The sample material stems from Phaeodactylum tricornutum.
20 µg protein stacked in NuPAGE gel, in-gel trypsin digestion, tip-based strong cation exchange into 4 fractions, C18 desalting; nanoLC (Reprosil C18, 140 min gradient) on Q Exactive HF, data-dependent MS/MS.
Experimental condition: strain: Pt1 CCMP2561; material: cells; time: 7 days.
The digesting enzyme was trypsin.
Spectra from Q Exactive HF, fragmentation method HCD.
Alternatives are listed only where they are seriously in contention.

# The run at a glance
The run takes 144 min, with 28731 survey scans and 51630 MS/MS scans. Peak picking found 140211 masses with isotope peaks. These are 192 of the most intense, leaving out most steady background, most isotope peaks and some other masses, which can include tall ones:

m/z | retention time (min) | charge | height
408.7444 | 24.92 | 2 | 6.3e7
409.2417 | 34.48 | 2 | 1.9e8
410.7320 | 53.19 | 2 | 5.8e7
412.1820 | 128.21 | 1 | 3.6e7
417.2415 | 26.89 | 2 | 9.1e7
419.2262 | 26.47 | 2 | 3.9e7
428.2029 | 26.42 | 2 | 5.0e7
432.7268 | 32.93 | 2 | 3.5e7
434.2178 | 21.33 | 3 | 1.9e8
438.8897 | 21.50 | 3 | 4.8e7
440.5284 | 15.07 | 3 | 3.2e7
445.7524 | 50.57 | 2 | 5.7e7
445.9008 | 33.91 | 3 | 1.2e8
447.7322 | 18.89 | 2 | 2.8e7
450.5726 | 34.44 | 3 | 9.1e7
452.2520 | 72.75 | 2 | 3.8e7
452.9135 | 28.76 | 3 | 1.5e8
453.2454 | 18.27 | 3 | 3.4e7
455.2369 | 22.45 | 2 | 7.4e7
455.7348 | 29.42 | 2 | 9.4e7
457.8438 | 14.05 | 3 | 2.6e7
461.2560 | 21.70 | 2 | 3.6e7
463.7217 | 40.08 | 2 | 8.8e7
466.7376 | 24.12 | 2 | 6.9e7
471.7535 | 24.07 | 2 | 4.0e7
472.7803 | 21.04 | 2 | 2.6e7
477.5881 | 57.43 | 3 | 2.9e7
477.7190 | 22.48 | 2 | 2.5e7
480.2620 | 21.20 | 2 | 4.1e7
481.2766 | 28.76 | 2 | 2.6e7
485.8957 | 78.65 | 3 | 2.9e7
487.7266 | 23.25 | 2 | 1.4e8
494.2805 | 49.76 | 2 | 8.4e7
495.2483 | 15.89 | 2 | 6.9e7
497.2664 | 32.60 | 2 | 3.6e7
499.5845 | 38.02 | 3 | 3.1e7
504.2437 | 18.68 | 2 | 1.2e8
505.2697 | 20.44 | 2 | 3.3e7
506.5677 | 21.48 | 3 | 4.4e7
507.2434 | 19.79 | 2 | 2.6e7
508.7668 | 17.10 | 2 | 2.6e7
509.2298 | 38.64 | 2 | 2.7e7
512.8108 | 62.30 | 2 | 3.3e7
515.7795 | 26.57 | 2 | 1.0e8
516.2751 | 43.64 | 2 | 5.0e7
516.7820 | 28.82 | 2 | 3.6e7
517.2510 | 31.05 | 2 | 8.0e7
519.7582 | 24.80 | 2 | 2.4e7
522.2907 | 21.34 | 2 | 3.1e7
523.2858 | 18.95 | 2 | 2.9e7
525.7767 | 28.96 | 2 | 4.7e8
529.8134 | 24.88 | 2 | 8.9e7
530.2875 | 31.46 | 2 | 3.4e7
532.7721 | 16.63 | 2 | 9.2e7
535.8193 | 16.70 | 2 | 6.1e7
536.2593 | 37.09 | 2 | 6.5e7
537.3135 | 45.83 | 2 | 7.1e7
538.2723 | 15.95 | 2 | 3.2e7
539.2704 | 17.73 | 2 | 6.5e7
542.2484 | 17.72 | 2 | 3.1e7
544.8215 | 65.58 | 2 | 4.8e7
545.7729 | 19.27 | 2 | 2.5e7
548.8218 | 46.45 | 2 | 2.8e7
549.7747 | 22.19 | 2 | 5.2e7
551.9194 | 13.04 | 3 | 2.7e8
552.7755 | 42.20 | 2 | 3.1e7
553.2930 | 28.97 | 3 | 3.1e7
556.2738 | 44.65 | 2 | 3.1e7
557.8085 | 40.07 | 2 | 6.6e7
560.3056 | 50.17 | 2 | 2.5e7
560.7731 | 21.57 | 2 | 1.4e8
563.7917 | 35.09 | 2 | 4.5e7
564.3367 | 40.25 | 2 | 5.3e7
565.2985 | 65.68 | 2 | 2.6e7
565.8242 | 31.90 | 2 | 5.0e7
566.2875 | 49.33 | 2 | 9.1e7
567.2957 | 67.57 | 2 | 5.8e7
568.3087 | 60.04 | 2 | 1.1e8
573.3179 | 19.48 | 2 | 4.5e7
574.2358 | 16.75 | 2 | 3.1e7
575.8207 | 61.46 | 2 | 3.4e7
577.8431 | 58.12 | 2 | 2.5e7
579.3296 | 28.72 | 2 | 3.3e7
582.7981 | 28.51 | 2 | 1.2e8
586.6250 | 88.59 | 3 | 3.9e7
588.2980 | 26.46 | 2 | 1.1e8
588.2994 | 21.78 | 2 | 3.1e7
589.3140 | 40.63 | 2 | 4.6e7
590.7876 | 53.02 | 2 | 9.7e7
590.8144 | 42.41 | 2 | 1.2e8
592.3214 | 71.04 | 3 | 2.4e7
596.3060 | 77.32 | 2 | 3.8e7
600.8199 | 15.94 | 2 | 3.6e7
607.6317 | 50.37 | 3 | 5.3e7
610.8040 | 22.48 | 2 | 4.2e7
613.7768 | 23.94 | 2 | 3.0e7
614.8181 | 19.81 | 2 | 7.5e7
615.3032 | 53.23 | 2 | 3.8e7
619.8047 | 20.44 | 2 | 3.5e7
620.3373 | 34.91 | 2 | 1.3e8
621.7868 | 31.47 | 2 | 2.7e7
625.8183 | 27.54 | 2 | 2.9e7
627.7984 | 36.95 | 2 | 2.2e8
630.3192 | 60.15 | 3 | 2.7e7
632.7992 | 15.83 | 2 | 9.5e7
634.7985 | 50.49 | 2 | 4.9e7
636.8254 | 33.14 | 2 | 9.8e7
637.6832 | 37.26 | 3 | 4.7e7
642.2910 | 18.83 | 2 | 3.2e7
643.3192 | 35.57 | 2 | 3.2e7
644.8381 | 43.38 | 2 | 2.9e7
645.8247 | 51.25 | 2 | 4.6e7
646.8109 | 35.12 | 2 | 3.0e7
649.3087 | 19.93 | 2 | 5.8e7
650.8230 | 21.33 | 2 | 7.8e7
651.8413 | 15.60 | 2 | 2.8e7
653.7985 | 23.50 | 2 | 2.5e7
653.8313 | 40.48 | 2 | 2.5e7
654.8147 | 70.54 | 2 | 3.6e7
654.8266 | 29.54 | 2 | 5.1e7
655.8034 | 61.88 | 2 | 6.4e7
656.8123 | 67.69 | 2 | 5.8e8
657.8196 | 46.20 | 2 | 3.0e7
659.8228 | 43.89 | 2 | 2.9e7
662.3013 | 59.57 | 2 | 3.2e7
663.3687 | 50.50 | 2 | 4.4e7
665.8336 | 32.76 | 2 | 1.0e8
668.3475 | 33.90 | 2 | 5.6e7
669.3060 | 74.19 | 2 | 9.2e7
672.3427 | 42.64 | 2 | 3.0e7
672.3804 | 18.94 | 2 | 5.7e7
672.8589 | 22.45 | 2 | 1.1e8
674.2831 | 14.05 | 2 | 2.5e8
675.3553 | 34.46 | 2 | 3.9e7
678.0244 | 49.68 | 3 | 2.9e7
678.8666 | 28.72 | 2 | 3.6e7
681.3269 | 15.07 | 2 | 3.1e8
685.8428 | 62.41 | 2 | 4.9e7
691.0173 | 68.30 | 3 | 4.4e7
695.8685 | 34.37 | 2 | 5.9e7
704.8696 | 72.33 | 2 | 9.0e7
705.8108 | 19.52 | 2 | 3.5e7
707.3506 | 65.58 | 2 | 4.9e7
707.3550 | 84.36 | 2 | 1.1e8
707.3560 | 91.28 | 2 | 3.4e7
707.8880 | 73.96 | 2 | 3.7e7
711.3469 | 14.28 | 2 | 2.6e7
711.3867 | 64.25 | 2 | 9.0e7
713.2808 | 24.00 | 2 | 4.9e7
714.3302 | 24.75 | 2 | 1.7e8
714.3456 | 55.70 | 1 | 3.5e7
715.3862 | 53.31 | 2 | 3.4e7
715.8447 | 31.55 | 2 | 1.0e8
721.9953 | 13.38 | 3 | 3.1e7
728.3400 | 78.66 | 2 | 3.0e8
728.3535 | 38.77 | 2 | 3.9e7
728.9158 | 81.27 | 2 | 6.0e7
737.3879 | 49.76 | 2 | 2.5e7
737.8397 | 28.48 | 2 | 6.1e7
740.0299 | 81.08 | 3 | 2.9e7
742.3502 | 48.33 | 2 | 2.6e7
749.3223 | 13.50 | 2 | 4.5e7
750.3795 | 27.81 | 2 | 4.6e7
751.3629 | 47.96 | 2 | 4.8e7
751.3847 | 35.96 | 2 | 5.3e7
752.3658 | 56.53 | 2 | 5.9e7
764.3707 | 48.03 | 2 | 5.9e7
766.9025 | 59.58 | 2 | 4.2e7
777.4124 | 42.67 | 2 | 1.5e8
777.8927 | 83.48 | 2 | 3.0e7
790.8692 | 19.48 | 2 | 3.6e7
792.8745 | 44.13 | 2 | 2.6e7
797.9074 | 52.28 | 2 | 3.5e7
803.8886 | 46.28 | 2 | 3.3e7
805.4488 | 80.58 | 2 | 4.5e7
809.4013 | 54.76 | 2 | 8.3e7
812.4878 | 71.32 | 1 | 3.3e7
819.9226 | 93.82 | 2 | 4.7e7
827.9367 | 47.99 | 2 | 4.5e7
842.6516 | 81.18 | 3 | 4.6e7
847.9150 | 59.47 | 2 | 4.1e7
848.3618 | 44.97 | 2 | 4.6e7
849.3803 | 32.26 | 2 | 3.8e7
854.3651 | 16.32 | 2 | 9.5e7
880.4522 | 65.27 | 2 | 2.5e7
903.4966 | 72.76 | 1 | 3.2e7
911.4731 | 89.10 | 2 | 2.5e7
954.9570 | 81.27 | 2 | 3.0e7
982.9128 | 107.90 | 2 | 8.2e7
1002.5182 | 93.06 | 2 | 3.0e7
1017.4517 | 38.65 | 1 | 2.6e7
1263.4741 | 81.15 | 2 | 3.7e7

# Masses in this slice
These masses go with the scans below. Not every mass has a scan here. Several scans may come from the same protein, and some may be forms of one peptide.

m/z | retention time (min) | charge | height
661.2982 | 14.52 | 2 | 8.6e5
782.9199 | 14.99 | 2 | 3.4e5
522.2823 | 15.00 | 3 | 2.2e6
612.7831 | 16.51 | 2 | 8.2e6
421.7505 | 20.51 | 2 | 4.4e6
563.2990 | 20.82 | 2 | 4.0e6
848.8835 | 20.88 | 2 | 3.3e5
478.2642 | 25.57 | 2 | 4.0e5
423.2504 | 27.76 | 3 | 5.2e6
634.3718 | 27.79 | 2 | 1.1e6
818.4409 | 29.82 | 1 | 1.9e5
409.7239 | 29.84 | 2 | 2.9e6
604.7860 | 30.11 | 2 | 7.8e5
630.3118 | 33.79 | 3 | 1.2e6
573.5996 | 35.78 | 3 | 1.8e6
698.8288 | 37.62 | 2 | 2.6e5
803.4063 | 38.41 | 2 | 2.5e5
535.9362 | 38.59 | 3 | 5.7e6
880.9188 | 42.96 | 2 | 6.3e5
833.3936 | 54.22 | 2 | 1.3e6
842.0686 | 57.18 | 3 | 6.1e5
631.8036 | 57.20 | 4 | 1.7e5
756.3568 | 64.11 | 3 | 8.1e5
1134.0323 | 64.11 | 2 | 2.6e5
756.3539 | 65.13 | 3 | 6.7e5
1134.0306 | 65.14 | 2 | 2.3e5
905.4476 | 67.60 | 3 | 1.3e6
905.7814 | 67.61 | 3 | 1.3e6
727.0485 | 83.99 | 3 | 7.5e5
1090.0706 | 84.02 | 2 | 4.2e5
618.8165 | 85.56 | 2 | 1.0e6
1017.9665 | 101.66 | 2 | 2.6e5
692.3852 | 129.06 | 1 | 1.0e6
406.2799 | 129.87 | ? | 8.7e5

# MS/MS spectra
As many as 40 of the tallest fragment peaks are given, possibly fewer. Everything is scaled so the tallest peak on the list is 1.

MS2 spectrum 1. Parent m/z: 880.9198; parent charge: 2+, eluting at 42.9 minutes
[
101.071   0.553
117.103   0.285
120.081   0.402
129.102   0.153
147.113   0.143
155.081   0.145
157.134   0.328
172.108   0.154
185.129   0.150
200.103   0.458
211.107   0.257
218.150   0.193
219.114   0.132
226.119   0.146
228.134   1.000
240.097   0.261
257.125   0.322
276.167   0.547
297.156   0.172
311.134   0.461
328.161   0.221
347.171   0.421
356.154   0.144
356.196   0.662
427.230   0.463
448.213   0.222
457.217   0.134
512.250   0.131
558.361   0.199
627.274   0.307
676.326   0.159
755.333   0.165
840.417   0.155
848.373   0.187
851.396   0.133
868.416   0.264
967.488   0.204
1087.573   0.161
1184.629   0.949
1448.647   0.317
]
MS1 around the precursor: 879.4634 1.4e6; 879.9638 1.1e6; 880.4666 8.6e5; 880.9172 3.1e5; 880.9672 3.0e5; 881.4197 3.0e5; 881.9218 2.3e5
Annotation: 276.167 = y2+ | 448.213 = y4+ | 676.326 = y6+ | 848.373 = y8+ | 1448.647 = y14+ | 185.129 = b2+ | 157.134 = a2+ | 101.071 = imm. Q
Possible sequences:
#1 AIQPESSSLGDLDGDTR, probability 0.90
Probable co-eluting peptide: VQQAFPGAATNDQLVAK, 2+, precursor 879.46. Ions: 147.113 = y1+ | 218.150 = y2+ | 228.134 = b2+ | 356.196 = b3+ | 427.230 = b4+ | 558.361 = y5+ | 1087.573 = y11+ | 1184.629 = y12+

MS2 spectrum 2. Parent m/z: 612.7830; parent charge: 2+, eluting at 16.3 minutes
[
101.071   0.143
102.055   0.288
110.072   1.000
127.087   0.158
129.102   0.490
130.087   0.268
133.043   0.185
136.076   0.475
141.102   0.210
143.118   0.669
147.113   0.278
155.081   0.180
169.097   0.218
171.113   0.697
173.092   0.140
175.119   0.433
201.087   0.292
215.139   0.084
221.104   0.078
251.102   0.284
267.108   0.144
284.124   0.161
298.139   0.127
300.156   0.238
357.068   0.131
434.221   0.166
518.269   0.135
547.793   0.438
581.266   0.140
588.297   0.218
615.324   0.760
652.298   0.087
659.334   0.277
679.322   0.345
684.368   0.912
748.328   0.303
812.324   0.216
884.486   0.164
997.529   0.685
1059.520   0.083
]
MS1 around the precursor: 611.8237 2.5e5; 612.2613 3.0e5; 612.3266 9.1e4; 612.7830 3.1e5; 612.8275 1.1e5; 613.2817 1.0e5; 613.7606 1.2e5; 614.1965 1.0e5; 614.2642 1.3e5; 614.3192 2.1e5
Annotation: 147.113 = y1+ | 434.221 = y4+ | 581.266 = y5+ | 652.298 = y6+ | 812.324 = y7+ | 171.113 = b2+ | 300.156 = b3+ | 129.102 = y1-H2O+ | 130.087 = y1-NH3+ | 588.297 = y6-CH4SO+ | 748.328 = y7-CH4SO+ | 143.118 = a2+ | 102.055 = imm. E | 133.043 = imm. C(cam)
Possible sequences:
#1 VAELC[+57.0215]AM[+15.9949]ASEK, probability 0.99

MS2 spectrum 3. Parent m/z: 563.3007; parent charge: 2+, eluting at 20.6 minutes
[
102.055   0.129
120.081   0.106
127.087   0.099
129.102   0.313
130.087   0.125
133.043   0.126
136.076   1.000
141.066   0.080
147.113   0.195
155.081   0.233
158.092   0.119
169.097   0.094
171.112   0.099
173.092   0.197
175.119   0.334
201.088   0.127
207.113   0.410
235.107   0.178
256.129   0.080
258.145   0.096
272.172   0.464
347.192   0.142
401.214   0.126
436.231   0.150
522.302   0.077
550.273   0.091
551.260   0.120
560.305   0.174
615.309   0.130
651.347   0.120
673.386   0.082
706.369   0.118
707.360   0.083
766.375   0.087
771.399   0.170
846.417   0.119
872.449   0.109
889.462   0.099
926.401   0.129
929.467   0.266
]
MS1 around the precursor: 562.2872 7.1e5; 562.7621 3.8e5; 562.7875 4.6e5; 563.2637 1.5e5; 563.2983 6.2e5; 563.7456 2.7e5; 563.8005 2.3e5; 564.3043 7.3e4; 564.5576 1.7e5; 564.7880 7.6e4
Annotation: 175.119 = y1+ | 272.172 = y2+ | 401.214 = y3+ | 615.309 = y5+ | 771.399 = y7+ | 872.449 = y8+ | 929.467 = y9+ | 158.092 = y1-NH3+ | 256.129 = internal PGT | 258.145 = internal TGV | 102.055 = imm. E
Possible sequences:
#1 VPGTGVVDEPR, probability 0.99
Probable co-eluting peptide: AEC[+57.0215]DEYAIR, 2+, precursor 563.75. Ions: 201.088 = b2+ | 522.302 = y4+ | 651.347 = y5+ | 766.375 = y6+ | 926.401 = y7+

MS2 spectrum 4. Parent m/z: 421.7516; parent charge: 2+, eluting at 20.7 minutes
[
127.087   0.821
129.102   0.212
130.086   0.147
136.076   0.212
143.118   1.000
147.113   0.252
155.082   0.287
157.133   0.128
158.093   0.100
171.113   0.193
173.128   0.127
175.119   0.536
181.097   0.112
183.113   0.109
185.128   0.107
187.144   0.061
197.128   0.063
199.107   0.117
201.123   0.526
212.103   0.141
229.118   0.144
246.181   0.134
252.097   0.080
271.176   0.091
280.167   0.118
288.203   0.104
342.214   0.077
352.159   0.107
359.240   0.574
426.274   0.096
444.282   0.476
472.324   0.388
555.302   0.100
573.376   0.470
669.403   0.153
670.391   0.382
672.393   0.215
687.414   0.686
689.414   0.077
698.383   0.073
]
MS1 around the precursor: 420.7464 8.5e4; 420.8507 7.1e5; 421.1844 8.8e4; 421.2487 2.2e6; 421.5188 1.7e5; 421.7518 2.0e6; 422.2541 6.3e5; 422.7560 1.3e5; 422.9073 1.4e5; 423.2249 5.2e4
Annotation: 175.119 = y1+ | 288.203 = y2+ | 359.240 = y3+ | 472.324 = y4+ | 573.376 = y5+ | 687.414 = y6+ | 155.082 = b2+ | 158.093 = y1-NH3+ | 271.176 = y2-NH3+ | 342.214 = y3-NH3+ | 669.403 = y6-H2O+ | 670.391 = y6-NH3+ | 252.097 = b3-NH3+ | 352.159 = b4-H2O+ | 127.087 = a2+ | 157.133 = internal IA-CO | 185.128 = internal IA | 212.103 = internal PN
Possible sequences:
#1 GPNTIAIR via the M+1 peak, probability 0.90

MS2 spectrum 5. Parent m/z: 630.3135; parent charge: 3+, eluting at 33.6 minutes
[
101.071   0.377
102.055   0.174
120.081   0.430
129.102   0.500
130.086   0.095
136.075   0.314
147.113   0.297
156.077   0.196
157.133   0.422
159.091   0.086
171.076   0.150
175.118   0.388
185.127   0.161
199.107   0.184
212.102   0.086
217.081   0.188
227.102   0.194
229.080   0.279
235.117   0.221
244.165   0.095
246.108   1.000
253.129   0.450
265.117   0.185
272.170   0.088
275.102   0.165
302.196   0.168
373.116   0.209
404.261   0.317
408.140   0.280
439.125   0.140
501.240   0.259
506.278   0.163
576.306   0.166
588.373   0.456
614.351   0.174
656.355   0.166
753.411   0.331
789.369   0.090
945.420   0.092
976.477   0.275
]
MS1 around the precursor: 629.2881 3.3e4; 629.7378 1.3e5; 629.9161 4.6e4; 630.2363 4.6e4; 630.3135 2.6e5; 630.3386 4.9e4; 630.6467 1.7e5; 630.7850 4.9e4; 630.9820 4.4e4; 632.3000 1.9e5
Compared with scan 1, the neutral mass is about 128.09 Da heavier. Shared peaks include that scan's b2+. Shifted by that mass: that scan's y2+ to 404.261 (y3+ here), y4+ to 576.306 (y5+ here), y8+ to 976.477 (y9+ here).
Annotation: 147.113 = y1+ | 404.261 = y3+ | 576.306 = y5+ | 976.477 = y9+ | 185.127 = b2+ | 129.102 = y1-H2O+ | 130.086 = y1-NH3+ | 157.133 = a2+ | 101.071 = imm. Q | 102.055 = imm. E
Possible sequences:
#1 AIQPESSSLGDLDGDTRK, probability 0.90

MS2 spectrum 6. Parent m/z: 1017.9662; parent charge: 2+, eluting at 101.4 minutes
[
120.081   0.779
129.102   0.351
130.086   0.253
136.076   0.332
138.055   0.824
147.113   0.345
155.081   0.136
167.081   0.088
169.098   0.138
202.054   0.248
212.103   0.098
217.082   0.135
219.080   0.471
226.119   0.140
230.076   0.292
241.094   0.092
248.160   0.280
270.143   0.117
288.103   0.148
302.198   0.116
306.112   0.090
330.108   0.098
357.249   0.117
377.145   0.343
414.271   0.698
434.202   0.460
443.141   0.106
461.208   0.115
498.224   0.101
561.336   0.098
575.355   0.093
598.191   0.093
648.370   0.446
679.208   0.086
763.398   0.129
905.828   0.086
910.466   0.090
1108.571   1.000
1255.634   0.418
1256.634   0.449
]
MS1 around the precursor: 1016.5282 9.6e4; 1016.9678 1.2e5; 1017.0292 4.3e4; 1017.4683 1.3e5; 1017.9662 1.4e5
Annotation: 147.113 = y1+ | 357.249 = y3+ | 414.271 = y4+ | 561.336 = y5+ | 648.370 = y6+ | 763.398 = y7+ | 910.466 = y8+ | 1108.571 = y10+ | 1255.634 = y11+ | 219.080 = b2+ | 306.112 = b3+ | 129.102 = y1-H2O+ | 130.086 = y1-NH3+ | 155.081 = b2-CH4SO+ | 288.103 = b3-H2O+ | 217.082 = internal SE | 120.081 = imm. F | 1256.634 = y11+ isotope
Possible sequences:
#1 AM[+15.9949]SEEDVFPTFDSFGPLK via the M+2 peak, probability 0.99

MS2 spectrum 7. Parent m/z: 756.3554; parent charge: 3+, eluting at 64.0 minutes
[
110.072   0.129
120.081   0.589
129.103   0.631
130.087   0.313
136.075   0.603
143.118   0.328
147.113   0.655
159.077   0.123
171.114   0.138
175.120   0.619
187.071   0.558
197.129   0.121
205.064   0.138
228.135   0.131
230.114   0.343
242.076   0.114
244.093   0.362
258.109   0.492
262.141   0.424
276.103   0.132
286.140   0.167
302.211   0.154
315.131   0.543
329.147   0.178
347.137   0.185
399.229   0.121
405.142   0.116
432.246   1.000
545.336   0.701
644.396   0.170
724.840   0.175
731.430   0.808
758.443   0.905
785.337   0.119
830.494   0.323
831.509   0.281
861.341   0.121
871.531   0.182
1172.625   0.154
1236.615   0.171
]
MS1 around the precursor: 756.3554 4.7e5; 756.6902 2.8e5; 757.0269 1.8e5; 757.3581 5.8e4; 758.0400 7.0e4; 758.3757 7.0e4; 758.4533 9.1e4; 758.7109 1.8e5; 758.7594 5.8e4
Annotation: 147.113 = y1+ | 262.141 = y2+ | 432.246 = y4+ | 644.396 = y6+ | 731.430 = y7+ | 830.494 = y8+ | 1236.615 = y12+ | 187.071 = b2+ | 258.109 = b3+ | 405.142 = b4+ | 861.341 = b9+ | 129.103 = y1-H2O+ | 130.087 = y1-NH3+ | 159.077 = a2+ | 230.114 = a3+ | 143.118 = internal AV-CO | 171.114 = internal AV | 205.064 = internal GM[+15.9949] | 276.103 = internal M[+15.9949]Q | 286.140 = internal DAV | 329.147 = internal AAAD | 347.137 = internal AM[+15.9949]Q
Possible sequences:
#1 GEAM[+15.9949]QAAADAVDSGM[+15.9949]VSVIGLDK, probability 0.99

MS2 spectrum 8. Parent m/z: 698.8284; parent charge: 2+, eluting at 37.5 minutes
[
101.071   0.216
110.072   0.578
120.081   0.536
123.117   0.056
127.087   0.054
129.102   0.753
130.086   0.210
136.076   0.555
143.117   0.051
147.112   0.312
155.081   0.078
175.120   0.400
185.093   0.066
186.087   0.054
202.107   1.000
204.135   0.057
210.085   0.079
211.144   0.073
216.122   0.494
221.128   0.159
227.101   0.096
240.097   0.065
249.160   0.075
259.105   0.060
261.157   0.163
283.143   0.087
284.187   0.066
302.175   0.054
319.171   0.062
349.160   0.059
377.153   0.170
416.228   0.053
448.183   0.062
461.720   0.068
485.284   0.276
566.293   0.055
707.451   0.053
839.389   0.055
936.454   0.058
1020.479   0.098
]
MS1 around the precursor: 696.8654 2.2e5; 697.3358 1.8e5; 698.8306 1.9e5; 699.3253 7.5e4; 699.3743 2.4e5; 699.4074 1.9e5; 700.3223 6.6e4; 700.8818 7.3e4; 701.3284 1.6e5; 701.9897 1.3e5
Annotation: 147.112 = y1+ | 566.293 = y5+ | 1020.479 = y9+ | 240.097 = b2+ | 377.153 = b3+ | 129.102 = y1-H2O+ | 130.086 = y1-NH3+ | 349.160 = a3+ | 101.071 = imm. Q | 110.072 = imm. H | 120.081 = imm. F
Possible sequences:
#1 [-17.0265]-QQHPELDFSNAK, probability 0.90

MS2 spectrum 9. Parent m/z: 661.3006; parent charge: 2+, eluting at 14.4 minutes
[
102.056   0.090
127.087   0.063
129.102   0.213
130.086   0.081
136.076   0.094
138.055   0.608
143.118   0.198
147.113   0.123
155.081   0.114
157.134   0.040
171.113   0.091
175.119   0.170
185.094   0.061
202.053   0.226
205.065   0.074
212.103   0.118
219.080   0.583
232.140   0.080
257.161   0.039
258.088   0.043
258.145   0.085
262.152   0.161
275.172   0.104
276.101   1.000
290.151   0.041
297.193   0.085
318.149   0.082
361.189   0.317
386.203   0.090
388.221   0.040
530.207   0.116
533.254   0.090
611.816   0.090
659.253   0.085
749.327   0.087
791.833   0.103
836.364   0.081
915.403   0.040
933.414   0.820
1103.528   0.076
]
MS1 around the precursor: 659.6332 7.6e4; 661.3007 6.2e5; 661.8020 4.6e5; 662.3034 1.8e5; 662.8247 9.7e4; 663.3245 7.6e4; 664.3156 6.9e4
Annotation: 147.113 = y1+ | 275.172 = y2+ | 533.254 = y4+ | 749.327 = y6+ | 836.364 = y7+ | 933.414 = y8+ | 1103.528 = y10+ | 219.080 = b2+ | 276.101 = b3+ | 129.102 = y1-H2O+ | 130.086 = y1-NH3+ | 257.161 = y2-H2O+ | 258.145 = y2-NH3+ | 386.203 = y3-H2O+ | 915.403 = y8-H2O+ | 155.081 = b2-CH4SO+ | 212.103 = b3-CH4SO+ | 258.088 = b3-H2O+ | 143.118 = internal GL-CO | 171.113 = internal GL | 185.094 = internal PS | 205.065 = internal M[+15.9949]G | 318.149 = internal M[+15.9949]GL | 530.207 = internal PSSEE | 659.253 = internal PSSEEE | 102.056 = imm. E
Possible sequences:
#1 AM[+15.9949]GLPSSEEEQK, probability 0.99

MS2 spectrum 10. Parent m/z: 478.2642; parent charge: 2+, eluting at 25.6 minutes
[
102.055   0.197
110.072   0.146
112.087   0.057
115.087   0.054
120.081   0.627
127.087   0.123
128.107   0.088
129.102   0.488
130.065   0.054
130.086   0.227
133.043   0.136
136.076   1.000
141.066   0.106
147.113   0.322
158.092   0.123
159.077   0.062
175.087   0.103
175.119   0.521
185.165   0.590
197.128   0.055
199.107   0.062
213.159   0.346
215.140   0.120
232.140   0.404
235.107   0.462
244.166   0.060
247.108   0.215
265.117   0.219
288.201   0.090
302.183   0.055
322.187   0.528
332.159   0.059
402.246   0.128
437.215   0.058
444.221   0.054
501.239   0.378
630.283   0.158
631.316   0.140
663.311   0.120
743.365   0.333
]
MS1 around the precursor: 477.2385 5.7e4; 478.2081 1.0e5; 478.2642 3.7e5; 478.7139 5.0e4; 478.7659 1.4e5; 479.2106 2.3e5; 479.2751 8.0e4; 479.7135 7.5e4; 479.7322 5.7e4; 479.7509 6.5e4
Annotation: 175.119 = y1+ | 232.140 = y2+ | 444.221 = y4+ | 501.239 = y5+ | 630.283 = y6+ | 743.365 = y7+ | 213.159 = b2+ | 158.092 = y1-NH3+ | 185.165 = a2+ | 102.055 = imm. E | 112.087 = imm. R-NH3
Possible sequences:
#1 IVLEGPDGR, probability 0.99

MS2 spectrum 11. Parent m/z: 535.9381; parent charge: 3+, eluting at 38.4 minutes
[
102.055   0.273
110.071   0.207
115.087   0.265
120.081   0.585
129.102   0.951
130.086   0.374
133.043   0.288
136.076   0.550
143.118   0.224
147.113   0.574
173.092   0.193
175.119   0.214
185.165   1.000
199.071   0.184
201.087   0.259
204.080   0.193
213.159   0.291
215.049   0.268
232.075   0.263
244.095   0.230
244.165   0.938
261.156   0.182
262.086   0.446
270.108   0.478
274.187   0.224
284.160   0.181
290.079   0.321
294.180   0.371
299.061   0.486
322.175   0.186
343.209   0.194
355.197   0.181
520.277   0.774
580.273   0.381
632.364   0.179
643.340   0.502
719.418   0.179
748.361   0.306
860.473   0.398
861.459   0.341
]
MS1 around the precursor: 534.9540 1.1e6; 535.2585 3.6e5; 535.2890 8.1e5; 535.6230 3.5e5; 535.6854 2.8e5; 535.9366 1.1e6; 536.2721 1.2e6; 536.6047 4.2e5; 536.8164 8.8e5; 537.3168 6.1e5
Annotation: 147.113 = y1+ | 294.180 = y2+ | 520.277 = y4+ | 232.075 = b2+ | 129.102 = y1-H2O+ | 130.086 = y1-NH3+ | 204.080 = a2+ | 355.197 = internal KPE | 102.055 = imm. E | 120.081 = imm. F | 133.043 = imm. C(cam)
Possible sequences:
#1 AC[+57.0215]EAVNELAKPEFK, probability 0.90

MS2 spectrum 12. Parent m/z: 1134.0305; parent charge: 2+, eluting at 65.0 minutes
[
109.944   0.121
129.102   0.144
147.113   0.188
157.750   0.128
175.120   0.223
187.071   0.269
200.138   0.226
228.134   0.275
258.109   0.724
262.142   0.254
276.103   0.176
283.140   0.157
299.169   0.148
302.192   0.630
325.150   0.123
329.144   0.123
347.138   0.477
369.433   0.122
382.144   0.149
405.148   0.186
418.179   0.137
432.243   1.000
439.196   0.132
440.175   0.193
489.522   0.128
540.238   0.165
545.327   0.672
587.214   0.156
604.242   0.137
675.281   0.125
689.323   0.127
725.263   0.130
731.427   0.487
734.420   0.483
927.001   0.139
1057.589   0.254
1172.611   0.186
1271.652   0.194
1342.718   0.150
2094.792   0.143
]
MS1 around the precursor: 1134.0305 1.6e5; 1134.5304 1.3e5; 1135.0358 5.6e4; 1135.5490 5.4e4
Same neutral mass as scan 7, at another charge. Shared peaks include scan 7's b2+, b3+, b4+, y1+, y2+, y4+ and y7+.
Annotation: 147.113 = y1+ | 262.142 = y2+ | 432.243 = y4+ | 545.327 = y5+ | 731.427 = y7+ | 187.071 = b2+ | 258.109 = b3+ | 405.148 = b4+ | 604.242 = b6+ | 675.281 = b7+ | 129.102 = y1-H2O+ | 1057.589 = y11-CH4SO+ | 1172.611 = y12-CH4SO+ | 1342.718 = y14-CH4SO+ | 587.214 = b6-NH3+ | 276.103 = internal M[+15.9949]Q | 329.144 = internal AAAD | 347.138 = internal AM[+15.9949]Q | 418.179 = internal AM[+15.9949]QA
Possible sequences:
#1 GEAM[+15.9949]QAAADAVDSGM[+15.9949]VSVIGLDK, probability 0.90

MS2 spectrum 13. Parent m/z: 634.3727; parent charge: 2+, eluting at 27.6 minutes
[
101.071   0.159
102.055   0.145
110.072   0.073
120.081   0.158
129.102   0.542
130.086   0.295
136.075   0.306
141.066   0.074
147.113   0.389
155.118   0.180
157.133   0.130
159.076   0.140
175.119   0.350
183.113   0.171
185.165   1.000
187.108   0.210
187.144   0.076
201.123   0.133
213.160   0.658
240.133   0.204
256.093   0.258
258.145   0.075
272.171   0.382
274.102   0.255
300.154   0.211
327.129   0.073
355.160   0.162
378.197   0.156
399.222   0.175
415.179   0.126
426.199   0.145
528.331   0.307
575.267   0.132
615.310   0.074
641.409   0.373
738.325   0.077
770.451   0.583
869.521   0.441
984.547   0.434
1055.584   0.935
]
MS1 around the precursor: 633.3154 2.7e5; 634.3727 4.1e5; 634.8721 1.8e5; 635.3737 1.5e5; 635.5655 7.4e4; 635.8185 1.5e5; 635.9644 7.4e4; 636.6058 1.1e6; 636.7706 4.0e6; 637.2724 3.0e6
Annotation: 175.119 = y1+ | 272.171 = y2+ | 528.331 = y4+ | 641.409 = y5+ | 770.451 = y6+ | 869.521 = y7+ | 984.547 = y8+ | 1055.584 = y9+ | 213.160 = b2+ | 399.222 = b4+ | 185.165 = a2+ | 300.154 = internal LAD | 415.179 = internal ADVE | 101.071 = imm. Q | 102.055 = imm. E
Possible sequences:
#1 VLADVEIQKPR, probability 0.99

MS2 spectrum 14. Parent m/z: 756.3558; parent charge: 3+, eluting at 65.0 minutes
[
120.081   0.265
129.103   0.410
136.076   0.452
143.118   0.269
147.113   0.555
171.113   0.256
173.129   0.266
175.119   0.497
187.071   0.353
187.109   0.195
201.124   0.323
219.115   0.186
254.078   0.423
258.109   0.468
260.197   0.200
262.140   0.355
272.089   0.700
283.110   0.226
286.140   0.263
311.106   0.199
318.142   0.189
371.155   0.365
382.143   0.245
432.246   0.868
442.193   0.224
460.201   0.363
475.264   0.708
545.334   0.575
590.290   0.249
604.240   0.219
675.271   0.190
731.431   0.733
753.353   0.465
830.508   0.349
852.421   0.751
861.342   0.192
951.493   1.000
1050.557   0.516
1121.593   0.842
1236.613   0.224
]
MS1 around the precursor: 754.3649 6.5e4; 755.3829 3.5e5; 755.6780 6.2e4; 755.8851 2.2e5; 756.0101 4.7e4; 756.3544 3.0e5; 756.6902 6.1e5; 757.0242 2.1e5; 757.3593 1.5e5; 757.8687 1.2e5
Same neutral mass as scan 12, at another charge and at about the same time. Shared peaks include scan 12's b3+, b6+, b7+, y1+, y2+, y4+, y5+ and y7+.
Annotation: 147.113 = y1+ | 262.140 = y2+ | 432.246 = y4+ | 545.334 = y5+ | 731.431 = y7+ | 830.508 = y8+ | 1121.593 = y11+ | 1236.613 = y12+ | 187.071 = b2+ | 258.109 = b3+ | 604.240 = b6+ | 675.271 = b7+ | 861.342 = b9+ | 129.103 = y1-H2O+ | 286.140 = internal DAV
Possible sequences:
#1 GEAM[+15.9949]QAAADAVDSGM[+15.9949]VSVIGLDK, probability 0.99
Probable co-eluting peptide: DSSVAVVVYDVSNR, 2+, precursor 755.38. Ions: 175.119 = y1+ | 460.201 = b5+ | 475.264 = y4+ | 590.290 = y5+ | 753.353 = y6+ | 852.421 = y7+ | 951.493 = y8+ | 1050.557 = y9+

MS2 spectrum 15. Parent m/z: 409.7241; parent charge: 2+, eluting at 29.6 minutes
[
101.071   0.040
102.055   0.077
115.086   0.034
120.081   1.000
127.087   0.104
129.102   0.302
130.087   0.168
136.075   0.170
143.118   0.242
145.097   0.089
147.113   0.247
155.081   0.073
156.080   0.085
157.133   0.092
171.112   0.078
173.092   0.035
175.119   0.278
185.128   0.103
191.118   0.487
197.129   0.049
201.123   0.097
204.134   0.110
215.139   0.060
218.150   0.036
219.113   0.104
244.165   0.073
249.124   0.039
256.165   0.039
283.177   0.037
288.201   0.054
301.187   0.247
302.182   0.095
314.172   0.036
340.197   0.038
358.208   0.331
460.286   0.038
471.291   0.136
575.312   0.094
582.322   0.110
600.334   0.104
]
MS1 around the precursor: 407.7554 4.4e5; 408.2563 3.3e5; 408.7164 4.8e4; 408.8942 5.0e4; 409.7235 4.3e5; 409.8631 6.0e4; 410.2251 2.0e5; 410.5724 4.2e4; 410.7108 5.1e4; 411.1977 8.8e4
Annotation: 147.113 = y1+ | 204.134 = y2+ | 301.187 = y3+ | 358.208 = y4+ | 471.291 = y5+ | 600.334 = y6+ | 219.113 = b2+ | 129.102 = y1-H2O+ | 130.087 = y1-NH3+ | 283.177 = y3-H2O+ | 340.197 = y4-H2O+ | 582.322 = y6-H2O+ | 191.118 = a2+ | 127.087 = internal GP-CO | 143.118 = internal LG-CO | 155.081 = internal GP | 171.112 = internal LG | 102.055 = imm. E | 120.081 = imm. F
Possible sequences:
#1 AFELGPGK, probability 0.99

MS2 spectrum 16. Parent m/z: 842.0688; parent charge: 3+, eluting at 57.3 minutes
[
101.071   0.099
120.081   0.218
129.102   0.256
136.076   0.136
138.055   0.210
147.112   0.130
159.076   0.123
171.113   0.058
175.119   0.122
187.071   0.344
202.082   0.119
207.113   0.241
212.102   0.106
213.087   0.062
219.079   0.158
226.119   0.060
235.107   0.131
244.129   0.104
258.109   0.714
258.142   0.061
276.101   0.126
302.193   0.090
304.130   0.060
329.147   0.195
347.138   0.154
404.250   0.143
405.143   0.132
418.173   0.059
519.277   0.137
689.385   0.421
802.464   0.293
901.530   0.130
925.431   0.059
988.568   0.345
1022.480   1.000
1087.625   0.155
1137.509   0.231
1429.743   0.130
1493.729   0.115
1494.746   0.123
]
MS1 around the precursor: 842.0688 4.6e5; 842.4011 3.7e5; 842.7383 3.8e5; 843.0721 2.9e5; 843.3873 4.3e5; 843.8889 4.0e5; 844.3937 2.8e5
Against scan 12, this peptide measures about 257.14 Da heavier. Shared peaks include scan 12's b2+, b3+, b4+ and y1+. Moved by the same mass: that scan's y2+ to 519.277 (y4+ here), y4+ to 689.385 (y6+ here), y5+ to 802.464 (y7+ here), y7+ to 988.568 (y9+ here).
Annotation: 147.112 = y1+ | 404.250 = y3+ | 519.277 = y4+ | 689.385 = y6+ | 802.464 = y7+ | 901.530 = y8+ | 988.568 = y9+ | 1087.625 = y10+ | 1493.729 = y14+ | 187.071 = b2+ | 258.109 = b3+ | 405.143 = b4+ | 129.102 = y1-H2O+ | 258.142 = y2-H2O+ | 1429.743 = y14-CH4SO+ | 159.076 = a2+ | 171.113 = internal AV | 219.079 = internal AM[+15.9949] | 244.129 = internal DK | 276.101 = internal M[+15.9949]Q | 304.130 = internal GM[+15.9949]V | 329.147 = internal AAAD | 347.138 = internal AM[+15.9949]Q | 418.173 = internal AM[+15.9949]QA | 101.071 = imm. Q
Possible sequences:
#1 GEAM[+15.9949]QAAADAVDSGM[+15.9949]VSVIGLDKEK, probability 0.99

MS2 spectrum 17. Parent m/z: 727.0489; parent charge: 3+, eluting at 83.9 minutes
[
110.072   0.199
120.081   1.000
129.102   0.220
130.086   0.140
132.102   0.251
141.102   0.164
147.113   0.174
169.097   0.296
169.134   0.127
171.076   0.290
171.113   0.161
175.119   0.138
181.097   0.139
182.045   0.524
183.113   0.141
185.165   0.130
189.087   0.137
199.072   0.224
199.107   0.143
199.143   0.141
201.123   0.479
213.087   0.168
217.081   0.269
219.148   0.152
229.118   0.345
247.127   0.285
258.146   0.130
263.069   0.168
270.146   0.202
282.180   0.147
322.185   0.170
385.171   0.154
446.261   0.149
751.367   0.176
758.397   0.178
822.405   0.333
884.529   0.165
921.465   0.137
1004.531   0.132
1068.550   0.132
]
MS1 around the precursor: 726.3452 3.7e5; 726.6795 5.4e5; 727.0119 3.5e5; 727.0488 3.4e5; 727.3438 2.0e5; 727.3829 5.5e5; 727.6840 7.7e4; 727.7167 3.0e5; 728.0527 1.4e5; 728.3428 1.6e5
Annotation: 147.113 = y1+ | 446.261 = y4+ | 751.367 = y7+ | 822.405 = y8+ | 921.465 = y9+ | 1068.550 = y10+ | 229.118 = b2+ | 129.102 = y1-H2O+ | 130.086 = y1-NH3+ | 258.146 = y2-H2O+ | 201.123 = a2+ | 282.180 = internal PAI | 120.081 = imm. F
Possible sequences:
#1 LDSTVVSQPAIFVASM[+15.9949]AAVEK, probability 0.90

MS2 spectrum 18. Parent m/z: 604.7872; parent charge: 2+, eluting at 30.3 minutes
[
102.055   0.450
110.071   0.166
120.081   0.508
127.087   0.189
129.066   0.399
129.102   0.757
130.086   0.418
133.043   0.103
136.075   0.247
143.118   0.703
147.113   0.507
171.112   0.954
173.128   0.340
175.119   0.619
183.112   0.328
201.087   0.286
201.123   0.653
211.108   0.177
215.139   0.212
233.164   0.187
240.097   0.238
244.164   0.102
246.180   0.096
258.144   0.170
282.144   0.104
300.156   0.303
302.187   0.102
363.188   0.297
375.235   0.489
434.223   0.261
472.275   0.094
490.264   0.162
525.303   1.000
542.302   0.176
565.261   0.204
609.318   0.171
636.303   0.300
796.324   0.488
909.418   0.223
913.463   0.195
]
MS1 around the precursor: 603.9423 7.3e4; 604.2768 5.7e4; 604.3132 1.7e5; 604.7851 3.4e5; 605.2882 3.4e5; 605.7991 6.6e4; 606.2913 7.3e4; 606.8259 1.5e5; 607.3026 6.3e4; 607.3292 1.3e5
Relative to scan 2, this peptide measures about 15.99 Da lighter. Recurring here: that scan's b2+, b3+, y1+ and y4+. Moved by the same mass: that scan's y5+ to 565.261, y6+ to 636.303, y7+ to 796.324.
Annotation: 147.113 = y1+ | 363.188 = y3+ | 434.223 = y4+ | 565.261 = y5+ | 636.303 = y6+ | 796.324 = y7+ | 909.418 = y8+ | 171.112 = b2+ | 300.156 = b3+ | 129.102 = y1-H2O+ | 130.086 = y1-NH3+ | 258.144 = y2-H2O+ | 282.144 = b3-H2O+ | 143.118 = a2+ | 102.055 = imm. E | 133.043 = imm. C(cam)
Possible sequences:
#1 VAELC[+57.0215]AMASEK, probability 0.99

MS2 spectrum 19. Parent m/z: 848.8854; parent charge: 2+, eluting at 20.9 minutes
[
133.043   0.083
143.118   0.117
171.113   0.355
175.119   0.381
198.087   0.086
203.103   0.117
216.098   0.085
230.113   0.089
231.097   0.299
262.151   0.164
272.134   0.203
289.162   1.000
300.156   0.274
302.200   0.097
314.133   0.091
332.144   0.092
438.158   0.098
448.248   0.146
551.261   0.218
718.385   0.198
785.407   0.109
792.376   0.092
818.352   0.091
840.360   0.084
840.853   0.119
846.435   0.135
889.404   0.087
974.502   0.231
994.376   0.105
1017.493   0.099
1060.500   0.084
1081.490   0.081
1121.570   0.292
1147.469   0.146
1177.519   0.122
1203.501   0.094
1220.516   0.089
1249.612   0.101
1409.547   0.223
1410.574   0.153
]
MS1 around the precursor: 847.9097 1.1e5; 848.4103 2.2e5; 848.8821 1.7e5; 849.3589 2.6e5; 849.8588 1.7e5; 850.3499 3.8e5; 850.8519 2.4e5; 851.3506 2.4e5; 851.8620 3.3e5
Annotation: no assignments
Possible sequences: no confident match

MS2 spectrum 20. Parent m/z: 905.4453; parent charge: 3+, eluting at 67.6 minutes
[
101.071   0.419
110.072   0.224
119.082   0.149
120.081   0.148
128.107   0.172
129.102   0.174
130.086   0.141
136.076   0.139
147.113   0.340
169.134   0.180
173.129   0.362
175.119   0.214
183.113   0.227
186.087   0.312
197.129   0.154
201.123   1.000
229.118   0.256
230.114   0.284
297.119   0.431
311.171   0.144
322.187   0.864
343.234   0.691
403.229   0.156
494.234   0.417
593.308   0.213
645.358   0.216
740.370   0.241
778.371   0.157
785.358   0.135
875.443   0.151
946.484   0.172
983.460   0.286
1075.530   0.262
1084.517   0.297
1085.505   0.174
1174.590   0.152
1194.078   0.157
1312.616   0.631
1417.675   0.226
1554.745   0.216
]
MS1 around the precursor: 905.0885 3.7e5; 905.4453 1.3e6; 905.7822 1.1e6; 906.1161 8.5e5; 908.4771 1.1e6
Annotation: 147.113 = y1+ | 946.484 = y10+ | 1075.530 = y11+ | 1174.590 = y12+ | 1417.675 = y14+ | 1554.745 = y15+ | 201.123 = b2+ | 129.102 = y1-H2O+ | 130.086 = y1-NH3+ | 183.113 = b2-H2O+ | 311.171 = b3-H2O+ | 173.129 = a2+ | 494.234 = internal IHNE | 101.071 = imm. Q | 110.072 = imm. H | 136.076 = imm. Y
Possible sequences:
#1 VTQGQLEYQIHNEVEGTESGGTPLK, probability 0.90

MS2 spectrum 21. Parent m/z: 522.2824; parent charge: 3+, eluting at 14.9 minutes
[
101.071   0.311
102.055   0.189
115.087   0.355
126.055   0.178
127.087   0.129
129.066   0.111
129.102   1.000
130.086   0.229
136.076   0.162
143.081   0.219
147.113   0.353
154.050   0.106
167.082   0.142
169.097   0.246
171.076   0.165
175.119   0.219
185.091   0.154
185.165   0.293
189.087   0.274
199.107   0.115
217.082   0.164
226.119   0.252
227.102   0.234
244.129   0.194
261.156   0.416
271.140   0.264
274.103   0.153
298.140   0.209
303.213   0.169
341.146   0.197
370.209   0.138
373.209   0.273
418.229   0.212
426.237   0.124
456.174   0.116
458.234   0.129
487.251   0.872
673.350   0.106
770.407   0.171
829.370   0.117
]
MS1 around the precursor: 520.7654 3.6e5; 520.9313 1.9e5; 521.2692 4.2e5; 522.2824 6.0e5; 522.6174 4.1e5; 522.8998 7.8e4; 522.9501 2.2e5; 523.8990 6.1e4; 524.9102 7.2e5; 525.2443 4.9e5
Annotation: 147.113 = y1+ | 261.156 = y2+ | 487.251 = y4+ | 244.129 = y4++ | 673.350 = y6+ | 770.407 = y7+ | 143.081 = b2+ | 271.140 = b3+ | 370.209 = b4+ | 129.102 = y1-H2O+ | 130.086 = y1-NH3+ | 115.087 = a2+ | 298.140 = internal PAE | 341.146 = internal PEN | 426.237 = internal KPAE | 101.071 = imm. Q | 102.055 = imm. E
Possible sequences:
#1 AAQVKPAEPSVPENK, probability 0.99

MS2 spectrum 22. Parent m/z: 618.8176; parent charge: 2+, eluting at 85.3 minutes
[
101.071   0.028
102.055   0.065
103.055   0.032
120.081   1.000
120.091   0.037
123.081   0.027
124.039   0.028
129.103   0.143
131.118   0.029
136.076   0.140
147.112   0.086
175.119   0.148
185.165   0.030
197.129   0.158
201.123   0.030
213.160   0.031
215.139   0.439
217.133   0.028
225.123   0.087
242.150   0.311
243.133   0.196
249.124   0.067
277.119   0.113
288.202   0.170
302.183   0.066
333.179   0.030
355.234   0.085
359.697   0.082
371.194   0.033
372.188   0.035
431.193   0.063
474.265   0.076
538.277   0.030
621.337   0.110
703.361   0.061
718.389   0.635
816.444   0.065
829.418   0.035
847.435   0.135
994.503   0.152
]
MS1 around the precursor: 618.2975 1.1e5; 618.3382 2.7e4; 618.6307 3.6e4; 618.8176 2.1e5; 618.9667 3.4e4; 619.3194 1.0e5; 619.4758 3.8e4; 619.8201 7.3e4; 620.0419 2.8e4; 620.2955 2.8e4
Annotation: 175.119 = y1+ | 288.202 = y2+ | 474.265 = y4+ | 621.337 = y5+ | 718.389 = y6+ | 359.697 = y6++ | 847.435 = y7+ | 994.503 = y8+ | 243.133 = b2+ | 829.418 = y7-H2O+ | 225.123 = b2-H2O+ | 372.188 = b3-H2O+ | 102.055 = a1+ | 215.139 = a2+ | 249.124 = internal FE-CO | 277.119 = internal FE | 431.193 = internal EPFG | 120.081 = imm. F
Possible sequences:
#1 ELFEPFGEIR, probability 0.99

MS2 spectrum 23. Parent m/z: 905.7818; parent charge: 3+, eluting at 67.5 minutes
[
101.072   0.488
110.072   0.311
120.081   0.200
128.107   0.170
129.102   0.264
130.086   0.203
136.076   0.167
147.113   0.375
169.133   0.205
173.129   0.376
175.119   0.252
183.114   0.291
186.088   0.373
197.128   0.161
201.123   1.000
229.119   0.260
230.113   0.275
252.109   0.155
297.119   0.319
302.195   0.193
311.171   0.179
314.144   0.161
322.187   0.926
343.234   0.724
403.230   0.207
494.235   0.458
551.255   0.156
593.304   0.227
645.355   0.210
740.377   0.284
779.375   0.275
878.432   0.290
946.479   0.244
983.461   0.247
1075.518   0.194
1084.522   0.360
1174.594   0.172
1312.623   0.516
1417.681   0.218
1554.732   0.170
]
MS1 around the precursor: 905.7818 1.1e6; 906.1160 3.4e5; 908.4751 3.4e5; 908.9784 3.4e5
Annotation: 147.113 = y1+ | 946.479 = y10+ | 1075.518 = y11+ | 1174.594 = y12+ | 1417.681 = y14+ | 1554.732 = y15+ | 201.123 = b2+ | 129.102 = y1-H2O+ | 130.086 = y1-NH3+ | 183.114 = b2-H2O+ | 311.171 = b3-H2O+ | 173.129 = a2+ | 314.144 = internal QGQ | 494.235 = internal IHNE | 101.072 = imm. Q | 110.072 = imm. H | 136.076 = imm. Y
Possible sequences:
#1 VTQGQLEYQIHNEVEGTESGGTPLK via the M+1 peak, probability 0.90

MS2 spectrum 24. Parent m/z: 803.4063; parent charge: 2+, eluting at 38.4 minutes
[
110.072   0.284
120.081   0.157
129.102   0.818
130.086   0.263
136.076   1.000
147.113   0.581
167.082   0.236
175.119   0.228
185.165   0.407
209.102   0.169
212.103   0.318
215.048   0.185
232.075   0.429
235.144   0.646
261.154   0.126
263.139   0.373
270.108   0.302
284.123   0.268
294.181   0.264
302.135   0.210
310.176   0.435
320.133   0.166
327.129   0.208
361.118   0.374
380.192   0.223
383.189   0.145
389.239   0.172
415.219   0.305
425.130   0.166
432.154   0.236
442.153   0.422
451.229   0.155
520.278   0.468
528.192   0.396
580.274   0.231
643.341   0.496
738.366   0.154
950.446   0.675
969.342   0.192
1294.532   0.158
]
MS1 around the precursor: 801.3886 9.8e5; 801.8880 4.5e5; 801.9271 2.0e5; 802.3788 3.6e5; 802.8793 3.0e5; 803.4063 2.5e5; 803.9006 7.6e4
Same neutral mass as scan 11, in a different charge state and at about the same time. The peaks in common include that scan's b2+, y1+, y2+ and y4+.
Annotation: 147.113 = y1+ | 294.181 = y2+ | 520.278 = y4+ | 232.075 = b2+ | 361.118 = b3+ | 432.154 = b4+ | 129.102 = y1-H2O+ | 130.086 = y1-NH3+ | 120.081 = imm. F
Possible sequences:
#1 AC[+57.0215]EAVNELAKPEFK, probability 0.90

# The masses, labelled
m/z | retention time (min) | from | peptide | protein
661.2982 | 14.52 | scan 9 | AM[+15.9949]GLPSSEEEQK | CS domain-containing protein (A0A8J9WZX5)
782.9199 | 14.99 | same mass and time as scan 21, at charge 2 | AAQVKPAEPSVPENK | RRM domain-containing protein (B7FPP7)
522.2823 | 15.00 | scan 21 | AAQVKPAEPSVPENK | RRM domain-containing protein (B7FPP7)
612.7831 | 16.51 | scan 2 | VAELC[+57.0215]AM[+15.9949]ASEK | Malonyl-CoA:ACP transacylase (MAT) domain-containing protein (A0A8J9T2X0)
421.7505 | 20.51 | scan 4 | GPNTIAIR via the M+1 peak | Uncharacterized protein (B7FXS8)
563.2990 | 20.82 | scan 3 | VPGTGVVDEPR | TehB/YeaR-like domain-containing protein (B7G0W5)
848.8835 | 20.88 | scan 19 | unlabelled | -
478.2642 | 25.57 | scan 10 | IVLEGPDGR | TehB/YeaR-like domain-containing protein (B7G0W5)
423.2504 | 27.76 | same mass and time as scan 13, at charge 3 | VLADVEIQKPR | Malonyl-CoA:ACP transacylase (MAT) domain-containing protein (A0A8J9T2X0)
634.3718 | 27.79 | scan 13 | VLADVEIQKPR | Malonyl-CoA:ACP transacylase (MAT) domain-containing protein (A0A8J9T2X0)
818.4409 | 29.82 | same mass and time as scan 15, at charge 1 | AFELGPGK | Malonyl-CoA:ACP transacylase (MAT) domain-containing protein (A0A8J9T2X0)
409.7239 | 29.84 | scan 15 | AFELGPGK | Malonyl-CoA:ACP transacylase (MAT) domain-containing protein (A0A8J9T2X0)
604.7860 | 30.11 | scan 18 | VAELC[+57.0215]AMASEK | Malonyl-CoA:ACP transacylase (MAT) domain-containing protein (A0A8J9T2X0)
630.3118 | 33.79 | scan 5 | AIQPESSSLGDLDGDTRK | CS domain-containing protein (A0A8J9WZX5)
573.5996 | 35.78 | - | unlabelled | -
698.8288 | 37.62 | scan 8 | [-17.0265]-QQHPELDFSNAK | CS domain-containing protein (A0A8J9WZX5)
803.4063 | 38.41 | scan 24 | AC[+57.0215]EAVNELAKPEFK | Malonyl-CoA:ACP transacylase (MAT) domain-containing protein (A0A8J9T2X0)
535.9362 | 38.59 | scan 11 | AC[+57.0215]EAVNELAKPEFK | Malonyl-CoA:ACP transacylase (MAT) domain-containing protein (A0A8J9T2X0)
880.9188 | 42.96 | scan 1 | AIQPESSSLGDLDGDTR | CS domain-containing protein (A0A8J9WZX5)
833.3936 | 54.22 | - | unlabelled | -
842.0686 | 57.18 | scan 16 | GEAM[+15.9949]QAAADAVDSGM[+15.9949]VSVIGLDKEK | Malonyl-CoA:ACP transacylase (MAT) domain-containing protein (A0A8J9T2X0)
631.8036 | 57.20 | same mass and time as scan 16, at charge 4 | GEAM[+15.9949]QAAADAVDSGM[+15.9949]VSVIGLDKEK | Malonyl-CoA:ACP transacylase (MAT) domain-containing protein (A0A8J9T2X0)
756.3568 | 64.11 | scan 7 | GEAM[+15.9949]QAAADAVDSGM[+15.9949]VSVIGLDK | Malonyl-CoA:ACP transacylase (MAT) domain-containing protein (A0A8J9T2X0)
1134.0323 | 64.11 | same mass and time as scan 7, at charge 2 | GEAM[+15.9949]QAAADAVDSGM[+15.9949]VSVIGLDK | Malonyl-CoA:ACP transacylase (MAT) domain-containing protein (A0A8J9T2X0)
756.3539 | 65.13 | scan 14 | GEAM[+15.9949]QAAADAVDSGM[+15.9949]VSVIGLDK | Malonyl-CoA:ACP transacylase (MAT) domain-containing protein (A0A8J9T2X0)
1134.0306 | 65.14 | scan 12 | GEAM[+15.9949]QAAADAVDSGM[+15.9949]VSVIGLDK | Malonyl-CoA:ACP transacylase (MAT) domain-containing protein (A0A8J9T2X0)
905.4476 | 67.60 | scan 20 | VTQGQLEYQIHNEVEGTESGGTPLK | TehB/YeaR-like domain-containing protein (B7G0W5)
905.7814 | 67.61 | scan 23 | VTQGQLEYQIHNEVEGTESGGTPLK via the M+1 peak | TehB/YeaR-like domain-containing protein (B7G0W5)
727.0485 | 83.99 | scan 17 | LDSTVVSQPAIFVASM[+15.9949]AAVEK | Malonyl-CoA:ACP transacylase (MAT) domain-containing protein (A0A8J9T2X0)
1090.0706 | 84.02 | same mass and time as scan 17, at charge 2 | LDSTVVSQPAIFVASM[+15.9949]AAVEK | Malonyl-CoA:ACP transacylase (MAT) domain-containing protein (A0A8J9T2X0)
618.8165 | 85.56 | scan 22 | ELFEPFGEIR | RRM domain-containing protein (B7FPP7)
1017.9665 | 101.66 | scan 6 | AM[+15.9949]SEEDVFPTFDSFGPLK via the M+2 peak | RRM domain-containing protein (B7FPP7)
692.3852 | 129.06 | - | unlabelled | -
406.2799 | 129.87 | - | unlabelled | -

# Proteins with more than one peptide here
- Scans 1, 5, 8 and 9: 4 peptides of CS domain-containing protein (PTTT1_LOCUS4464, A0A8J9WZX5). These scans cover residues 120-137, 150-161 and 170-181 of its 183 residues.
- Scans 2, 7, 11, 12, 13, 14, 15, 16, 17, 18 and 24: 7 peptides of Malonyl-CoA:ACP transacylase (MAT) domain-containing protein (PTTT1_LOCUS40495, A0A8J9T2X0). These scans cover residues 102-122, 168-203, 227-240, 268-278 and 325-332 of its 352 residues.
- Scans 3, 10, 20 and 23: 3 peptides of TehB/YeaR-like domain-containing protein (PHATRDRAFT_46343, B7G0W5). These scans cover residues 103-136 and 163-173 of its 177 residues.
- Scans 6, 21 and 22: 3 peptides of RRM domain-containing protein (PHATRDRAFT_42828, B7FPP7). These scans cover residues 133-150, 196-210 and 227-236 of its 499 residues.